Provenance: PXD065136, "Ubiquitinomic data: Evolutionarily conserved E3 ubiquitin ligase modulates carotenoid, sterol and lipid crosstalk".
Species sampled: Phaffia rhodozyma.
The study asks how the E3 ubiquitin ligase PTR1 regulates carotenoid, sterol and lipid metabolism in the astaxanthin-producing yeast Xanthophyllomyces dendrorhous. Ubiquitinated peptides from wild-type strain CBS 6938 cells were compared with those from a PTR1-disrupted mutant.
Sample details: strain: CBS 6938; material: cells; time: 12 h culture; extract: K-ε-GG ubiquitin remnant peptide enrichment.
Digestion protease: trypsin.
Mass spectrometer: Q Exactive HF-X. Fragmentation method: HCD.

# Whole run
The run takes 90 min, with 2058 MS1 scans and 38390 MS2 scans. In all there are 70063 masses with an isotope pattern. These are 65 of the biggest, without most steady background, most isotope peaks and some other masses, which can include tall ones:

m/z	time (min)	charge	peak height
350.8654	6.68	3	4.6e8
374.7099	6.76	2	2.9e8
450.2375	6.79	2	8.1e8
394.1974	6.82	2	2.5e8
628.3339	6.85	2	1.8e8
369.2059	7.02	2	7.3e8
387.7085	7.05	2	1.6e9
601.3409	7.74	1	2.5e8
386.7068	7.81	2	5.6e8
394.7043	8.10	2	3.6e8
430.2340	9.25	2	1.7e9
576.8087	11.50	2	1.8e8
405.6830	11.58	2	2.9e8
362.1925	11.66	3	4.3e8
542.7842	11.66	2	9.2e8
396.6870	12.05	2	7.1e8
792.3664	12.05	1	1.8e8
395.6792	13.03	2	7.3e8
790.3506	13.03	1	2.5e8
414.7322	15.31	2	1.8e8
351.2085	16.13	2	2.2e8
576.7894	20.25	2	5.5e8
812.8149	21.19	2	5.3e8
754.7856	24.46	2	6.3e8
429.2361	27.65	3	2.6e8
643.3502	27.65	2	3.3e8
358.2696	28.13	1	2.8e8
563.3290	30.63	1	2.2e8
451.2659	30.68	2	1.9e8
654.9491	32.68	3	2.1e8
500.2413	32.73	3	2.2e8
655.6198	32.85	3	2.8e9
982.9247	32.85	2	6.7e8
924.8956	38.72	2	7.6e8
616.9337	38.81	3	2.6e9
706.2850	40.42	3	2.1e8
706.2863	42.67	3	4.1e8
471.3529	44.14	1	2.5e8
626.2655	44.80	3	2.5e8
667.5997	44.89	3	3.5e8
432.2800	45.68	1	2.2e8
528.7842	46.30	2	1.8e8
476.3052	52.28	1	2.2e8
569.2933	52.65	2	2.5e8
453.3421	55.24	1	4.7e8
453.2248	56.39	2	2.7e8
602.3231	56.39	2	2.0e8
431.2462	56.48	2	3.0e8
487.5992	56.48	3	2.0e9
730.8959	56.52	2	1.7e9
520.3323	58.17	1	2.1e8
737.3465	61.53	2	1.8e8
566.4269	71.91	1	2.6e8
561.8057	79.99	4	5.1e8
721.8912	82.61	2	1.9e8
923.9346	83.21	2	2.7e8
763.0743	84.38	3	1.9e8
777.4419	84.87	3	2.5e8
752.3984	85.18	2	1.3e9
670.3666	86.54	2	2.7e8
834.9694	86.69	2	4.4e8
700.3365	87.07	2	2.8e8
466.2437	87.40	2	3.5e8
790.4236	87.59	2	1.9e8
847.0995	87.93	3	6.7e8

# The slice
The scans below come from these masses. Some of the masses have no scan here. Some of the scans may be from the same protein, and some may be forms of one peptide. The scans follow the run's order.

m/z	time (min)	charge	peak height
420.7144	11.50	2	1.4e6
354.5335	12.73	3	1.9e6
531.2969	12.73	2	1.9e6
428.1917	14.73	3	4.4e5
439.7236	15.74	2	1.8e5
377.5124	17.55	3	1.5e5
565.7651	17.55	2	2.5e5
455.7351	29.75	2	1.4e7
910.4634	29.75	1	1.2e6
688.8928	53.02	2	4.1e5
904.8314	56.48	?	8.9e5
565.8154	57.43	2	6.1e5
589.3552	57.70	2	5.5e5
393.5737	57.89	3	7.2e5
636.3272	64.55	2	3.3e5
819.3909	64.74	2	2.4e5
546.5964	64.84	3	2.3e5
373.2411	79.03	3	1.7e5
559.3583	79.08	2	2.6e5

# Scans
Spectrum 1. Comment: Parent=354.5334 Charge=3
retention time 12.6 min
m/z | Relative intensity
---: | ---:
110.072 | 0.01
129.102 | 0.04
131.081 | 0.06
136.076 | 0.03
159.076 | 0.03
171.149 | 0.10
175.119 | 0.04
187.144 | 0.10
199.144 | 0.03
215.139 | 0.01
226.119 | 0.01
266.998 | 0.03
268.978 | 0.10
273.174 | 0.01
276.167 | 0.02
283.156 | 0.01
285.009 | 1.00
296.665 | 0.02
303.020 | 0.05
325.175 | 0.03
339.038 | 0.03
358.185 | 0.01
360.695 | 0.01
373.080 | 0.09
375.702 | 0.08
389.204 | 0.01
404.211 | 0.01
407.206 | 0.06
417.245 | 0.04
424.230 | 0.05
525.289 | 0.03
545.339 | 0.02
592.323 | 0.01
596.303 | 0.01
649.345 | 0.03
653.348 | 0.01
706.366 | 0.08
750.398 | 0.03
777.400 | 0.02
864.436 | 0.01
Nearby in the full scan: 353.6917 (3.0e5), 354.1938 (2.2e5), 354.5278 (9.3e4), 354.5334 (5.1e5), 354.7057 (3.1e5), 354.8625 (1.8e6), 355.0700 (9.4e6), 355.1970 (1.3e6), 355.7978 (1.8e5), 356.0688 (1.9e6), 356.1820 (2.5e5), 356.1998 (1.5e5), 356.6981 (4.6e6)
Peptide candidates: {"TLPPQAHAAR": "very likely"}
Source protein: Transcriptional coactivator p100 (A0A0F7SXJ9, Phaffia rhodozyma)
Fragment assignments: 110.072 (Imm-H), 175.119 (y1), 187.144 (a2), 215.139 (b2), 283.156 (y8³⁺), 375.702 (y7²⁺), 424.230 (y8²⁺), 525.289 (y5), 653.348 (y6), 750.398 (y7)

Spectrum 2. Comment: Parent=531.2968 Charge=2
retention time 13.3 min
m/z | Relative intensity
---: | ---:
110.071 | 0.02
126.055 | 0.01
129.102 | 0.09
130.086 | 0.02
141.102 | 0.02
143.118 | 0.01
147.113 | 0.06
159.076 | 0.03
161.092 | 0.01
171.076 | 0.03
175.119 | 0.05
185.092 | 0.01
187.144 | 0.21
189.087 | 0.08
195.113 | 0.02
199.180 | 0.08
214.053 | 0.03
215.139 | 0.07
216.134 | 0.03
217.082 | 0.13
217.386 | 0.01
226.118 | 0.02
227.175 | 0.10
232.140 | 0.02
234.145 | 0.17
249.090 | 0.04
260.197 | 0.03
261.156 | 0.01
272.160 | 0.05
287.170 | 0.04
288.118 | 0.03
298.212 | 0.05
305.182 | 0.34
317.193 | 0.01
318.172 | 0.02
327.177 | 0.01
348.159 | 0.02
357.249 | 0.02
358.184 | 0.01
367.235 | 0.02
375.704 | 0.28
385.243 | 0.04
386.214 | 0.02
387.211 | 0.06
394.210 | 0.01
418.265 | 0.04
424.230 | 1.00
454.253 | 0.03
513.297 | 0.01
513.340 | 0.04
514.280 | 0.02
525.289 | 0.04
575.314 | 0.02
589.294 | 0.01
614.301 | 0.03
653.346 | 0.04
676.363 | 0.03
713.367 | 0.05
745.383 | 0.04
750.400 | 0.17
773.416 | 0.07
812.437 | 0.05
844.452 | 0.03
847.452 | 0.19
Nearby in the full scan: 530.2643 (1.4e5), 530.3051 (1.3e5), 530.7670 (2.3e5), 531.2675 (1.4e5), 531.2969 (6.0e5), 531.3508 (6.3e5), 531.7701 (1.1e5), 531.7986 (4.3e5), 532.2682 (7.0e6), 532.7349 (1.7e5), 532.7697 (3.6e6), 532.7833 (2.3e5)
Same neutral mass as scan 1, in a different charge state. Recurring here: that scan's b2, y1, y5, y6, y7, y7²⁺ and y8²⁺.
Peptide candidates: {"TLPPQAHAAR": "near certain"}
Source protein: Transcriptional coactivator p100 (A0A0F7SXJ9, Phaffia rhodozyma)
Fragment assignments: 110.071 (Imm-H), 175.119 (y1), 187.144 (a2), 195.113 (int. PP), 215.139 (b2), 226.118 (int. PQ), 317.193 (y3), 327.177 (y6²⁺), 375.704 (y7²⁺), 394.210 (int. PPQA), 424.230 (y8²⁺), 454.253 (y4), 525.289 (y5), 653.346 (y6), 750.400 (y7), 847.452 (y8)

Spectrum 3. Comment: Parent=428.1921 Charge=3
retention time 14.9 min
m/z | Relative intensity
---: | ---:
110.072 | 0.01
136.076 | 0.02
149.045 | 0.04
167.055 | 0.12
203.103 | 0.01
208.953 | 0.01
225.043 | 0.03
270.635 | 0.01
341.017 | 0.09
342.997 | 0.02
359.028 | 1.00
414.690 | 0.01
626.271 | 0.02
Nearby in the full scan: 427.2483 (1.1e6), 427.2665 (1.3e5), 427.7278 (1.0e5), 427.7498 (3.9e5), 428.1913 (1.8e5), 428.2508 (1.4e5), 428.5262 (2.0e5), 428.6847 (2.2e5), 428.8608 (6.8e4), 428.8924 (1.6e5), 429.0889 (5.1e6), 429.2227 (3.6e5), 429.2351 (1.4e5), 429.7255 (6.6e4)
Peptide candidates: {"GAYYHEYHSR": "toss-up"}
Source protein: Putative RNA polymerase II regulator (A0A0F7SWV1, Phaffia rhodozyma), if the peptide is right
Fragment assignments: 110.072 (Imm-H), 136.076 (Imm-Y), 414.690 (y6²⁺)

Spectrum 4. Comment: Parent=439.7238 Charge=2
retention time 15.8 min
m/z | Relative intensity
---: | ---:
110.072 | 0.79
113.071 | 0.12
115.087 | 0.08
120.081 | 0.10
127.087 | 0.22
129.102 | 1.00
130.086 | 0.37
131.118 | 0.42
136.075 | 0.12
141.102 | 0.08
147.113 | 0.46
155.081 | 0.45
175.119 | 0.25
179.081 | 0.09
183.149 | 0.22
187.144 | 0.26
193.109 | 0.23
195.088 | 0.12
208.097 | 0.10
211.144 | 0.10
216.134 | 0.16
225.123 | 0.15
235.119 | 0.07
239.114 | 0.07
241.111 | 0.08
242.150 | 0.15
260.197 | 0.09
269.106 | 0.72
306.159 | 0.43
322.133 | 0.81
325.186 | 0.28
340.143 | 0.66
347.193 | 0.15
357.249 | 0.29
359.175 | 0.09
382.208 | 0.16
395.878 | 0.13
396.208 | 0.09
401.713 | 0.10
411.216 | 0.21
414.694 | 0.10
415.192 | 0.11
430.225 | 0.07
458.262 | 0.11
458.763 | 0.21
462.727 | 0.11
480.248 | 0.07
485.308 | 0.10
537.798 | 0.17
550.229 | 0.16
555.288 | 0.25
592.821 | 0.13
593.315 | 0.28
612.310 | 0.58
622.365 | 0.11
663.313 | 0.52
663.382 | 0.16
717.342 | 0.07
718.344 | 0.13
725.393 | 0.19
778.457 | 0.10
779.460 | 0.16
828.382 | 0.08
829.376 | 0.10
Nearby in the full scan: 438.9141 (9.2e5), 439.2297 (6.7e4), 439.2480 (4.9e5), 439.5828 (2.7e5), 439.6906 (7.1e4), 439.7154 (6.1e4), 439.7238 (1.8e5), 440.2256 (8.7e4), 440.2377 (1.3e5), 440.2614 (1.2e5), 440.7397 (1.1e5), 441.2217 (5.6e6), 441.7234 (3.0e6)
Peptide candidates: {"SKLEDMR": "very likely"}
Source protein: Putative RNA polymerase II regulator (A0A0F7SWV1, Phaffia rhodozyma)
Fragment assignments: 175.119 (y1), 216.134 (b2), 306.159 (y2), 396.208 (y6²⁺), 458.262 (b4), 550.229 (y4), 663.313 (y5)
Probably mixed in: LQGTHGVHGAPLK (3+, m/z 438.91): 147.113 (y1), 242.150 (b2), 260.197 (y2), 357.249 (y3), 485.308 (y5), 622.365 (y6), 778.457 (y8)

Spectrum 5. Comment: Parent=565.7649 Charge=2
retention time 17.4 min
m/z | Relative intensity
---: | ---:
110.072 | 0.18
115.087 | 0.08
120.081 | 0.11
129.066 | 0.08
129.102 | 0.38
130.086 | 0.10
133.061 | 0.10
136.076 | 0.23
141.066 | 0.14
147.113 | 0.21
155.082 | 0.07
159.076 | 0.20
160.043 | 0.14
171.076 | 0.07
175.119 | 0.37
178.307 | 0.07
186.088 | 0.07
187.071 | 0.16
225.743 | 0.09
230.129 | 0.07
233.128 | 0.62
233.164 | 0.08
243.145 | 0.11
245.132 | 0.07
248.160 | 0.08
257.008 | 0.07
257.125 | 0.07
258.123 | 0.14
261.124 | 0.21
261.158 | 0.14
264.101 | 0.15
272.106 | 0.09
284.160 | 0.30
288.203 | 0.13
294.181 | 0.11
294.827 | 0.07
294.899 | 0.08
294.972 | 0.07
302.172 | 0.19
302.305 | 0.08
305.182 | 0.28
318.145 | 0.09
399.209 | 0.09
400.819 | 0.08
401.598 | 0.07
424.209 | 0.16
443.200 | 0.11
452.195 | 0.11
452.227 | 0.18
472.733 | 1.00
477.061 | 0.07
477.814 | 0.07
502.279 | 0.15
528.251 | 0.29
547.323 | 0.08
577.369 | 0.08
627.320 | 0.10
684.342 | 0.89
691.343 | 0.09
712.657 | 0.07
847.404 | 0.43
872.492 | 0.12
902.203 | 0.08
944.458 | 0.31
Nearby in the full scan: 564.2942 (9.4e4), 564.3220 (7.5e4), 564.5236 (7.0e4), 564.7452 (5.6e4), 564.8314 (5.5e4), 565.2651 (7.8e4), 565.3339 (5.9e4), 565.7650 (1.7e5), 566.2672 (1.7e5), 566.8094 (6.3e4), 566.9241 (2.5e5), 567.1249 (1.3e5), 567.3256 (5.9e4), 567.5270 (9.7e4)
Peptide candidates: {"GEPYGVESHR": "near certain"}
Source protein: Transcriptional coactivator p100 (A0A0F7SXJ9, Phaffia rhodozyma)
Fragment assignments: 110.072 (Imm-H), 136.076 (Imm-Y), 159.076 (a2), 175.119 (y1), 187.071 (b2), 233.128 (int. PY-CO), 261.124 (int. PY), 318.145 (int. PYG), 399.209 (y3), 424.209 (y7²⁺), 472.733 (y8²⁺), 528.251 (y4), 627.320 (y5), 684.342 (y6), 847.404 (y7), 944.458 (y8)

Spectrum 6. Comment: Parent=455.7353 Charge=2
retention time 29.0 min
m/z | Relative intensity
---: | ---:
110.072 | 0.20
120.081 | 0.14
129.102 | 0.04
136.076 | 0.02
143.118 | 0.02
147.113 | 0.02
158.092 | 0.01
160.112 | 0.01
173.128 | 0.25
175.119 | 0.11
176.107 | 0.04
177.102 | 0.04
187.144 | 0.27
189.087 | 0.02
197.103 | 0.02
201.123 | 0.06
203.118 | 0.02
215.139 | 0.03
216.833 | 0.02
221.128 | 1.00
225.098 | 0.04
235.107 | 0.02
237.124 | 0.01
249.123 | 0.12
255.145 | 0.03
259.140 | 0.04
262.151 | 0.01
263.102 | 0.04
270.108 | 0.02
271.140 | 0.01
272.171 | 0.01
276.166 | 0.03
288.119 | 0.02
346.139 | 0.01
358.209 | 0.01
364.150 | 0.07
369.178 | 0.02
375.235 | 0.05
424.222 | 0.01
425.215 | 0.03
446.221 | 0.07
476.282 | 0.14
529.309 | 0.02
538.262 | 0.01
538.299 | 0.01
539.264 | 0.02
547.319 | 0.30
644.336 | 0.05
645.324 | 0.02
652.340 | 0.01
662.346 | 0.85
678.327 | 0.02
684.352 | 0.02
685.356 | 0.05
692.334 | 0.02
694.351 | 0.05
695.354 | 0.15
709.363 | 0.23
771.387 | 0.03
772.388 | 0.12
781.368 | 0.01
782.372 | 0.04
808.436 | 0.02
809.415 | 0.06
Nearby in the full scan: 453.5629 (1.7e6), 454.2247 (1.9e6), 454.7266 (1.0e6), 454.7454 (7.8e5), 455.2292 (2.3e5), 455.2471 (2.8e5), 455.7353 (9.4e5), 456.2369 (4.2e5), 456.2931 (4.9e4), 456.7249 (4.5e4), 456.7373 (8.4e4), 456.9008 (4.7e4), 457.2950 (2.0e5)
Peptide candidates: {"TFDATVTR": "near certain"}
Source protein: Transcriptional coactivator p100 (A0A0F7SXJ9, Phaffia rhodozyma)
Fragment assignments: 120.081 (Imm-F), 158.092 (y1-NH3), 173.128 (int. TV-CO), 175.119 (y1), 201.123 (int. TV), 221.128 (a2), 235.107 (int. FD-CO), 249.123 (b2), 259.140 (y2-NH3), 263.102 (int. FD), 270.108 (int. DAT-H2O), 276.166 (y2), 288.119 (int. DAT), 346.139 (b3-H2O), 358.209 (y3-NH3), 364.150 (b3), 375.235 (y3), 476.282 (y4), 529.309 (y5-H2O), 547.319 (y5), 644.336 (y6-H2O), 645.324 (y6-NH3), 662.346 (y6), 809.415 (y7)

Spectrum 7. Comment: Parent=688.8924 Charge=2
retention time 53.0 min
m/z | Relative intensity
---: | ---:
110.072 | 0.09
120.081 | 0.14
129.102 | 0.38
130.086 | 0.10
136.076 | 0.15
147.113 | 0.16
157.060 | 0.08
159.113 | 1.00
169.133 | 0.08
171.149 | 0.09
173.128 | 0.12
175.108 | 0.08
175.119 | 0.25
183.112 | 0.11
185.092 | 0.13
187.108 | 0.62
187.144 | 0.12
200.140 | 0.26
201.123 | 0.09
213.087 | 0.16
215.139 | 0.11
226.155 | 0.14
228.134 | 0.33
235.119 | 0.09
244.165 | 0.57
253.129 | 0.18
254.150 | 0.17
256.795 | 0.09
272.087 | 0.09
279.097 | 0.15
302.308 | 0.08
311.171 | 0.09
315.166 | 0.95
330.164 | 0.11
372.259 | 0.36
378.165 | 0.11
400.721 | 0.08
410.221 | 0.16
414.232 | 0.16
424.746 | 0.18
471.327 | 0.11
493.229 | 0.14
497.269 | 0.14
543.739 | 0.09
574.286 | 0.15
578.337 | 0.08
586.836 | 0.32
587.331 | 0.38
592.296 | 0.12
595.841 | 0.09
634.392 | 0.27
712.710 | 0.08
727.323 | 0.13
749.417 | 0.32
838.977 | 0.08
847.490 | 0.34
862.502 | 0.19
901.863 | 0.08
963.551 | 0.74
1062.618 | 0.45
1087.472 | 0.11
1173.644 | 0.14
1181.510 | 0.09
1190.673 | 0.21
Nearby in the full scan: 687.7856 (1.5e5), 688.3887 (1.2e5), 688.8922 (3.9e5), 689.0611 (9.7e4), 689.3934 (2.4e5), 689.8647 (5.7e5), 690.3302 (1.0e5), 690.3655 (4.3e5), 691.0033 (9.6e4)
Peptide candidates: {"SVQVTIDYVKPK": "near certain"}
Source protein: Transcriptional coactivator p100 (A0A0F7SXJ9, Phaffia rhodozyma)
Fragment assignments: 129.102 (y1-H2O), 130.086 (y1-NH3), 136.076 (Imm-Y), 147.113 (y1), 159.113 (a2), 173.128 (int. VT-CO), 183.112 (int. VT-H2O), 187.108 (b2), 187.144 (int. TI-CO), 200.140 (int. VQ-CO), 201.123 (int. VT), 215.139 (int. TI), 226.155 (y2-H2O), 228.134 (int. VQ), 244.165 (y2), 279.097 (int. DY), 315.166 (b3), 330.164 (int. TID), 372.259 (y3), 378.165 (int. DYV), 414.232 (b4), 471.327 (y4), 493.229 (int. TIDY), 497.269 (b5-H2O), 586.836 (y10-H2O²⁺), 587.331 (y10-NH3²⁺), 595.841 (y10²⁺), 634.392 (y5), 749.417 (y6), 862.502 (y7), 963.551 (y8), 1062.618 (y9), 1173.644 (y10-NH3), 1190.673 (y10)

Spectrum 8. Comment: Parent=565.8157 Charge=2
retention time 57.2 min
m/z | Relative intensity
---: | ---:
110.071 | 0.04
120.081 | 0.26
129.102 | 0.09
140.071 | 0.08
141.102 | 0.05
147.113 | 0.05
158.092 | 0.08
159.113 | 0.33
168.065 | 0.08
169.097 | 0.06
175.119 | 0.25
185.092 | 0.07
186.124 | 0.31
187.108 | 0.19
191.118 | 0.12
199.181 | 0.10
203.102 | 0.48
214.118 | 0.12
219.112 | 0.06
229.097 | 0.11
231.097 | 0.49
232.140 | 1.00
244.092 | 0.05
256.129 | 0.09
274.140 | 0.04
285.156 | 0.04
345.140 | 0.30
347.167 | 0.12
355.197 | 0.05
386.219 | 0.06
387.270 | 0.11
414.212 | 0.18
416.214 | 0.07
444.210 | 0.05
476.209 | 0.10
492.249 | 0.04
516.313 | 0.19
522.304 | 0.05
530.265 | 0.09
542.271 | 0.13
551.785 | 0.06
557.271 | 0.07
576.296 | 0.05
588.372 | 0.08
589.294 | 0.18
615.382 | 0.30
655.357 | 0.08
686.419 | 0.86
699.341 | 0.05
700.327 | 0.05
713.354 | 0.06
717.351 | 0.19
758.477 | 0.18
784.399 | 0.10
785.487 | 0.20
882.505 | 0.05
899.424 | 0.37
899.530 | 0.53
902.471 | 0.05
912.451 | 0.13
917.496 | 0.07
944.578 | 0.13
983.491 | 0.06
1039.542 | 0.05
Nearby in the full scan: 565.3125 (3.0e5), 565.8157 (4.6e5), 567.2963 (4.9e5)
Peptide candidates: {"TENVAVELVR selected as M+1": "near certain"}
Source protein: Transcriptional coactivator p100 (A0A0F7SXJ9, Phaffia rhodozyma)
Fragment assignments: 158.092 (y1-NH3), 175.119 (y1), 203.102 (a2), 231.097 (b2), 285.156 (int. NVA), 345.140 (b3), 387.270 (y3), 416.214 (a4), 444.210 (b4), 516.313 (y4), 615.382 (y5), 686.419 (y6), 785.487 (y7), 882.505 (y8-NH3), 899.530 (y8)

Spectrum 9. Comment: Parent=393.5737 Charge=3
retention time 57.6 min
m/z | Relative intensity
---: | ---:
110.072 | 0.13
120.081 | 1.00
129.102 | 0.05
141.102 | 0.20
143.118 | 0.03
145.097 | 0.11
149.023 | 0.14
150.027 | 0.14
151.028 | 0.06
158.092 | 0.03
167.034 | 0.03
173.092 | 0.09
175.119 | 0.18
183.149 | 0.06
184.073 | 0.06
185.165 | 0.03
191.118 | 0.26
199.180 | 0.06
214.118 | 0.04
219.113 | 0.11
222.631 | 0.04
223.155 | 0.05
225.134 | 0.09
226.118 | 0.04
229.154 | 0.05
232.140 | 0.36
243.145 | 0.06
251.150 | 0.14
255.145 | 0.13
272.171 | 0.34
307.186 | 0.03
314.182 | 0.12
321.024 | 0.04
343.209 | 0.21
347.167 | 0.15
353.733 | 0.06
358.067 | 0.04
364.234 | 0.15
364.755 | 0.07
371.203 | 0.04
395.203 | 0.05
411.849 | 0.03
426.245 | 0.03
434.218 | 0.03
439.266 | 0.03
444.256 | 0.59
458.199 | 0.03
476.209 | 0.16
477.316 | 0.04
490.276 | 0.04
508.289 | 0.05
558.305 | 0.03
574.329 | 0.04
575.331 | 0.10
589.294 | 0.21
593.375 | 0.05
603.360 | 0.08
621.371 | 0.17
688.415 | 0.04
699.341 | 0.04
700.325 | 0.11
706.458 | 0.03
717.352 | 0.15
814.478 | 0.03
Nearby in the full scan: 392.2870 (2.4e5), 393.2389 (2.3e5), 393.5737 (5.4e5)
Peptide candidates: {"ILHLSGITAPR selected as M+1": "near certain"}
Source protein: Transcriptional coactivator p100 (A0A0F7SXJ9, Phaffia rhodozyma)
Fragment assignments: 110.072 (Imm-H), 158.092 (y1-NH3), 175.119 (y1), 199.180 (a2), 214.118 (y4-NH3²⁺), 222.631 (y4²⁺), 255.145 (y2-NH3), 272.171 (y2), 343.209 (y3), 364.234 (b3), 395.203 (int. HLSG), 426.245 (y4-H2O), 444.256 (y4), 477.316 (b4), 593.375 (a6), 603.360 (b6-H2O), 621.371 (b6), 814.478 (y8)

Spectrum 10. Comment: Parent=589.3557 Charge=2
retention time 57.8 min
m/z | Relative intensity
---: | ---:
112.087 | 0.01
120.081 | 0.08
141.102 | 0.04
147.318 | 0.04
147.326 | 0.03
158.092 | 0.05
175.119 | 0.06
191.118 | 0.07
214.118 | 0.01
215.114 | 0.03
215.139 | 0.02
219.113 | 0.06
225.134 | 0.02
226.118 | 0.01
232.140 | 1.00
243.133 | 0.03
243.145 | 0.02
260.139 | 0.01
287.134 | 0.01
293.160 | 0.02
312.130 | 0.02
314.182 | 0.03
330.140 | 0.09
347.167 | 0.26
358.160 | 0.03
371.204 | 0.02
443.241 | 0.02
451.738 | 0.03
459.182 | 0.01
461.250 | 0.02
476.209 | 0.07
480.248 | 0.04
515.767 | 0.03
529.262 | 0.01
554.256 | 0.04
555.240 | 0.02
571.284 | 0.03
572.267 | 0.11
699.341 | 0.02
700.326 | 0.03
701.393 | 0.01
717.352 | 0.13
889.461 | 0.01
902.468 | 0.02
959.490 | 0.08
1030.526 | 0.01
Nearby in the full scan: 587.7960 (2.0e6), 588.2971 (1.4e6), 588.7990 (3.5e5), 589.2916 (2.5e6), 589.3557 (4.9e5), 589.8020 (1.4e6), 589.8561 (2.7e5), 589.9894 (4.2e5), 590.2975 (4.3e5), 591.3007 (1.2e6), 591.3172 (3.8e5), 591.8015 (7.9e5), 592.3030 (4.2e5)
Peptide candidates: {"ILHLSGITAPR": "long shot"}
Source protein: Transcriptional coactivator p100 (A0A0F7SXJ9, Phaffia rhodozyma), if the peptide is right
Fragment assignments: 112.087 (Imm-R-NH3), 158.092 (y1-NH3), 175.119 (y1), 701.393 (y7)

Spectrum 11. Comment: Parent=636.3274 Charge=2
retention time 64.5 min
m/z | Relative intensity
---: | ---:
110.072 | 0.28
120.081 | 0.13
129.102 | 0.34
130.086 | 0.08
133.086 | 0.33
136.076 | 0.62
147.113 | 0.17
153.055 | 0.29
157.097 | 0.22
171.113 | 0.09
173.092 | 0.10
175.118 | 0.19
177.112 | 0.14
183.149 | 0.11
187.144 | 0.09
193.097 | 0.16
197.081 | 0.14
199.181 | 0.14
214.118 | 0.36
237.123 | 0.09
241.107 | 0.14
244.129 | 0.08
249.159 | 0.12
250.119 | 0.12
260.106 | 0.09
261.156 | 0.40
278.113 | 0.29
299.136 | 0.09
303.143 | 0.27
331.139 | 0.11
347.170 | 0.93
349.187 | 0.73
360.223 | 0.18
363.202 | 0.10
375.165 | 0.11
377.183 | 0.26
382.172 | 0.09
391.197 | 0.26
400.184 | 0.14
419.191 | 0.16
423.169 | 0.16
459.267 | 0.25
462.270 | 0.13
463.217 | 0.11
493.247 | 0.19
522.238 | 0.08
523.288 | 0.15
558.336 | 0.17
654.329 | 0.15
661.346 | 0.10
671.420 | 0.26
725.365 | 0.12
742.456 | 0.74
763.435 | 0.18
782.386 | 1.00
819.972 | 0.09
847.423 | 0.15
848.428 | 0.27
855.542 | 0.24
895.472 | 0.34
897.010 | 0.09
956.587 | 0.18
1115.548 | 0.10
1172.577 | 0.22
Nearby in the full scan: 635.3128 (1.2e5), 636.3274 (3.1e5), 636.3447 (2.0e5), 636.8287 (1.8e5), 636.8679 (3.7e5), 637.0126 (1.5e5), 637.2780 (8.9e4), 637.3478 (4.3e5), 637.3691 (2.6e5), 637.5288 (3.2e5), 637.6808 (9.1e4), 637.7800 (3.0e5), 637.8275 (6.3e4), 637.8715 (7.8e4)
Peptide candidates: {"VGGYIGAMYVNK": "near certain"}
Source protein: Transcriptional coactivator p100 (A0A0F7SXJ9, Phaffia rhodozyma)
Fragment assignments: 129.102 (a2), 130.086 (y1-NH3), 136.076 (Imm-Y), 147.113 (y1), 157.097 (b2), 214.118 (b3), 244.129 (y2-NH3), 260.106 (int. GAM), 261.156 (y2), 278.113 (int. GGY), 349.187 (a4), 360.223 (y3), 377.183 (b4), 391.197 (int. GGYI), 423.169 (int. GAMY), 523.288 (y4), 654.329 (y5), 725.365 (y6), 782.386 (y7), 895.472 (y8), 1115.548 (y10), 1172.577 (y11)
Probably mixed in: TGGTTIALVGQVR (2+, m/z 636.87): 175.118 (y1), 459.267 (y4), 558.336 (y5), 671.420 (y6), 742.456 (y7), 855.542 (y8), 956.587 (y9)

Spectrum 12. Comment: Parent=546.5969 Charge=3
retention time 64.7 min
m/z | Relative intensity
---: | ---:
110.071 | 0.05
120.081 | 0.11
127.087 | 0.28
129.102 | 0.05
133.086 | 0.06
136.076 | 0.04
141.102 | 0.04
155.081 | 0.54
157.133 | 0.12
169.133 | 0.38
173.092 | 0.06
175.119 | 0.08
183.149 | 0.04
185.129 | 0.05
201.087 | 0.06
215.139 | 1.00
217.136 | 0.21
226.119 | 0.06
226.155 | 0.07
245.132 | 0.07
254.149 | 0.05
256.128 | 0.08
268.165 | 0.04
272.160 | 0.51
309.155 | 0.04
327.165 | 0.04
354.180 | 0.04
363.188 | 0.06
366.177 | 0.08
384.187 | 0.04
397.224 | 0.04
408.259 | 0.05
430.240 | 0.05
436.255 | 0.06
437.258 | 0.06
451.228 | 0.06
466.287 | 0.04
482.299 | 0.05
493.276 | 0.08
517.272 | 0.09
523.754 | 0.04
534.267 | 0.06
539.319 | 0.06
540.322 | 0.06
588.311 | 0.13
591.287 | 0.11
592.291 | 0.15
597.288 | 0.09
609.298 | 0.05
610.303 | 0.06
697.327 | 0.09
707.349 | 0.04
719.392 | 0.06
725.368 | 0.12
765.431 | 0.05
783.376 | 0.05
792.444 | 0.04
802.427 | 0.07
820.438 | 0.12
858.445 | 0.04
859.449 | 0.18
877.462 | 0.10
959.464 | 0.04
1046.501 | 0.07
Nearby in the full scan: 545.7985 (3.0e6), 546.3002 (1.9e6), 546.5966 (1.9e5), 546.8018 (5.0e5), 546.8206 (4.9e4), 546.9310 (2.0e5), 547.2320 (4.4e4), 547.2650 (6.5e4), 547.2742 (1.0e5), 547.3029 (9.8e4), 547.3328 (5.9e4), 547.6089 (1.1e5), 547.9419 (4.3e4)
Peptide candidates: {"LMAEFSSFHASPSAR": "near certain"}
Source protein: Transcriptional coactivator p100 (A0A0F7SXJ9, Phaffia rhodozyma)
Fragment assignments: 110.071 (Imm-H), 120.081 (Imm-F), 175.119 (y1), 217.136 (a2), 245.132 (b2), 256.128 (int. ASP), 354.180 (y7-H2O²⁺), 363.188 (y7²⁺), 430.240 (y4), 517.272 (y5), 523.754 (y10²⁺), 588.311 (y6), 597.288 (y11²⁺), 697.327 (y13²⁺), 725.368 (y7), 959.464 (y9), 1046.501 (y10)

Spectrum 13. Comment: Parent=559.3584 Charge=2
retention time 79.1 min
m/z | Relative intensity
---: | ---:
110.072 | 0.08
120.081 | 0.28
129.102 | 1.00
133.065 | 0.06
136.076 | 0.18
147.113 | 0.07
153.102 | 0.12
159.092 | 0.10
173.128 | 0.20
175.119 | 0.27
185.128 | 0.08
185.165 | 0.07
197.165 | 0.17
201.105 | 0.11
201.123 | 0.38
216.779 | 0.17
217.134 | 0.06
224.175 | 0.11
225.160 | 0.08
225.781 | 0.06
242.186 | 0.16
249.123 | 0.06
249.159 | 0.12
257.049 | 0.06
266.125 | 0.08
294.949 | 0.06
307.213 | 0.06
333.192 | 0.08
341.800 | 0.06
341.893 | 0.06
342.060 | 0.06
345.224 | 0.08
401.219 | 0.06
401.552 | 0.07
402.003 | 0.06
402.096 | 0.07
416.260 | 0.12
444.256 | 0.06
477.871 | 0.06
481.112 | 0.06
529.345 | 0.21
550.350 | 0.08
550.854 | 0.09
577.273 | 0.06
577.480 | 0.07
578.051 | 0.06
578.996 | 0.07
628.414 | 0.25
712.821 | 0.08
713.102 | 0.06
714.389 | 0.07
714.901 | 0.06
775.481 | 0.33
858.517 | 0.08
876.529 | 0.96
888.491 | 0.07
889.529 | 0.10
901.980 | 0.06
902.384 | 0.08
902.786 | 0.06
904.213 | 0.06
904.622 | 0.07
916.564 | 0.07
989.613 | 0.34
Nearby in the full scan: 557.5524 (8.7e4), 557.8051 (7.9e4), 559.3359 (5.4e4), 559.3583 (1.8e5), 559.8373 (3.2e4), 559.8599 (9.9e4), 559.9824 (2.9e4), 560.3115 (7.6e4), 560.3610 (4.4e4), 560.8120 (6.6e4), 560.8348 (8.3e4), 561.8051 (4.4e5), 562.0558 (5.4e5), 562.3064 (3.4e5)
Peptide candidates: {"KLTFVLAGIR": "near certain"}
Source protein: Transcriptional coactivator p100 (A0A0F7SXJ9, Phaffia rhodozyma)
Fragment assignments: 120.081 (Imm-F), 175.119 (y1), 185.128 (int. LA), 224.175 (b2-H2O), 225.160 (b2-NH3), 242.186 (b2), 249.123 (int. TF), 345.224 (y3), 416.260 (y4), 529.345 (y5), 550.350 (prec-H2O²⁺), 550.854 (prec-H2O²⁺ isotope), 628.414 (y6), 775.481 (y7), 858.517 (y8-H2O), 876.529 (y8), 989.613 (y9)

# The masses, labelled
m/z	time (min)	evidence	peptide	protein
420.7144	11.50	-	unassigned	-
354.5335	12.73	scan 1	TLPPQAHAAR	Transcriptional coactivator p100 (A0A0F7SXJ9)
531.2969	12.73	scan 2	TLPPQAHAAR	Transcriptional coactivator p100 (A0A0F7SXJ9)
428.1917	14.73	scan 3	GAYYHEYHSR (uncertain)	Putative RNA polymerase II regulator (A0A0F7SWV1), if the peptide is right
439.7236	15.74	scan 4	SKLEDMR	Putative RNA polymerase II regulator (A0A0F7SWV1)
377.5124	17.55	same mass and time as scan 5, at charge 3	GEPYGVESHR	Transcriptional coactivator p100 (A0A0F7SXJ9)
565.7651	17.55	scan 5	GEPYGVESHR	Transcriptional coactivator p100 (A0A0F7SXJ9)
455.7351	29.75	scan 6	TFDATVTR	Transcriptional coactivator p100 (A0A0F7SXJ9)
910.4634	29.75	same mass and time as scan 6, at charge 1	TFDATVTR	Transcriptional coactivator p100 (A0A0F7SXJ9)
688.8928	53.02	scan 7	SVQVTIDYVKPK	Transcriptional coactivator p100 (A0A0F7SXJ9)
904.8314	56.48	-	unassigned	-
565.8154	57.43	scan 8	TENVAVELVR selected as M+1	Transcriptional coactivator p100 (A0A0F7SXJ9)
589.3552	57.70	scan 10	ILHLSGITAPR (only a guess)	Transcriptional coactivator p100 (A0A0F7SXJ9), if the peptide is right
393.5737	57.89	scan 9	ILHLSGITAPR selected as M+1	Transcriptional coactivator p100 (A0A0F7SXJ9)
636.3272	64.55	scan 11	VGGYIGAMYVNK	Transcriptional coactivator p100 (A0A0F7SXJ9)
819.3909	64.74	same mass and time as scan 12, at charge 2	LMAEFSSFHASPSAR	Transcriptional coactivator p100 (A0A0F7SXJ9)
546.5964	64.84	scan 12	LMAEFSSFHASPSAR	Transcriptional coactivator p100 (A0A0F7SXJ9)
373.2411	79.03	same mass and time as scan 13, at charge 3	KLTFVLAGIR	Transcriptional coactivator p100 (A0A0F7SXJ9)
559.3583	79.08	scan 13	KLTFVLAGIR	Transcriptional coactivator p100 (A0A0F7SXJ9)

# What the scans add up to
- Scans 1, 2, 5, 6, 7, 8, 9, 11, 12 and 13: 9 peptides of Transcriptional coactivator p100 (A0A0F7SXJ9, Phaffia rhodozyma). These scans cover residues 15-25, 381-388, 442-453, 537-546, 558-567, 587-608, 694-708 and 773-782 of its 884 residues. Scan 10 may belong here too.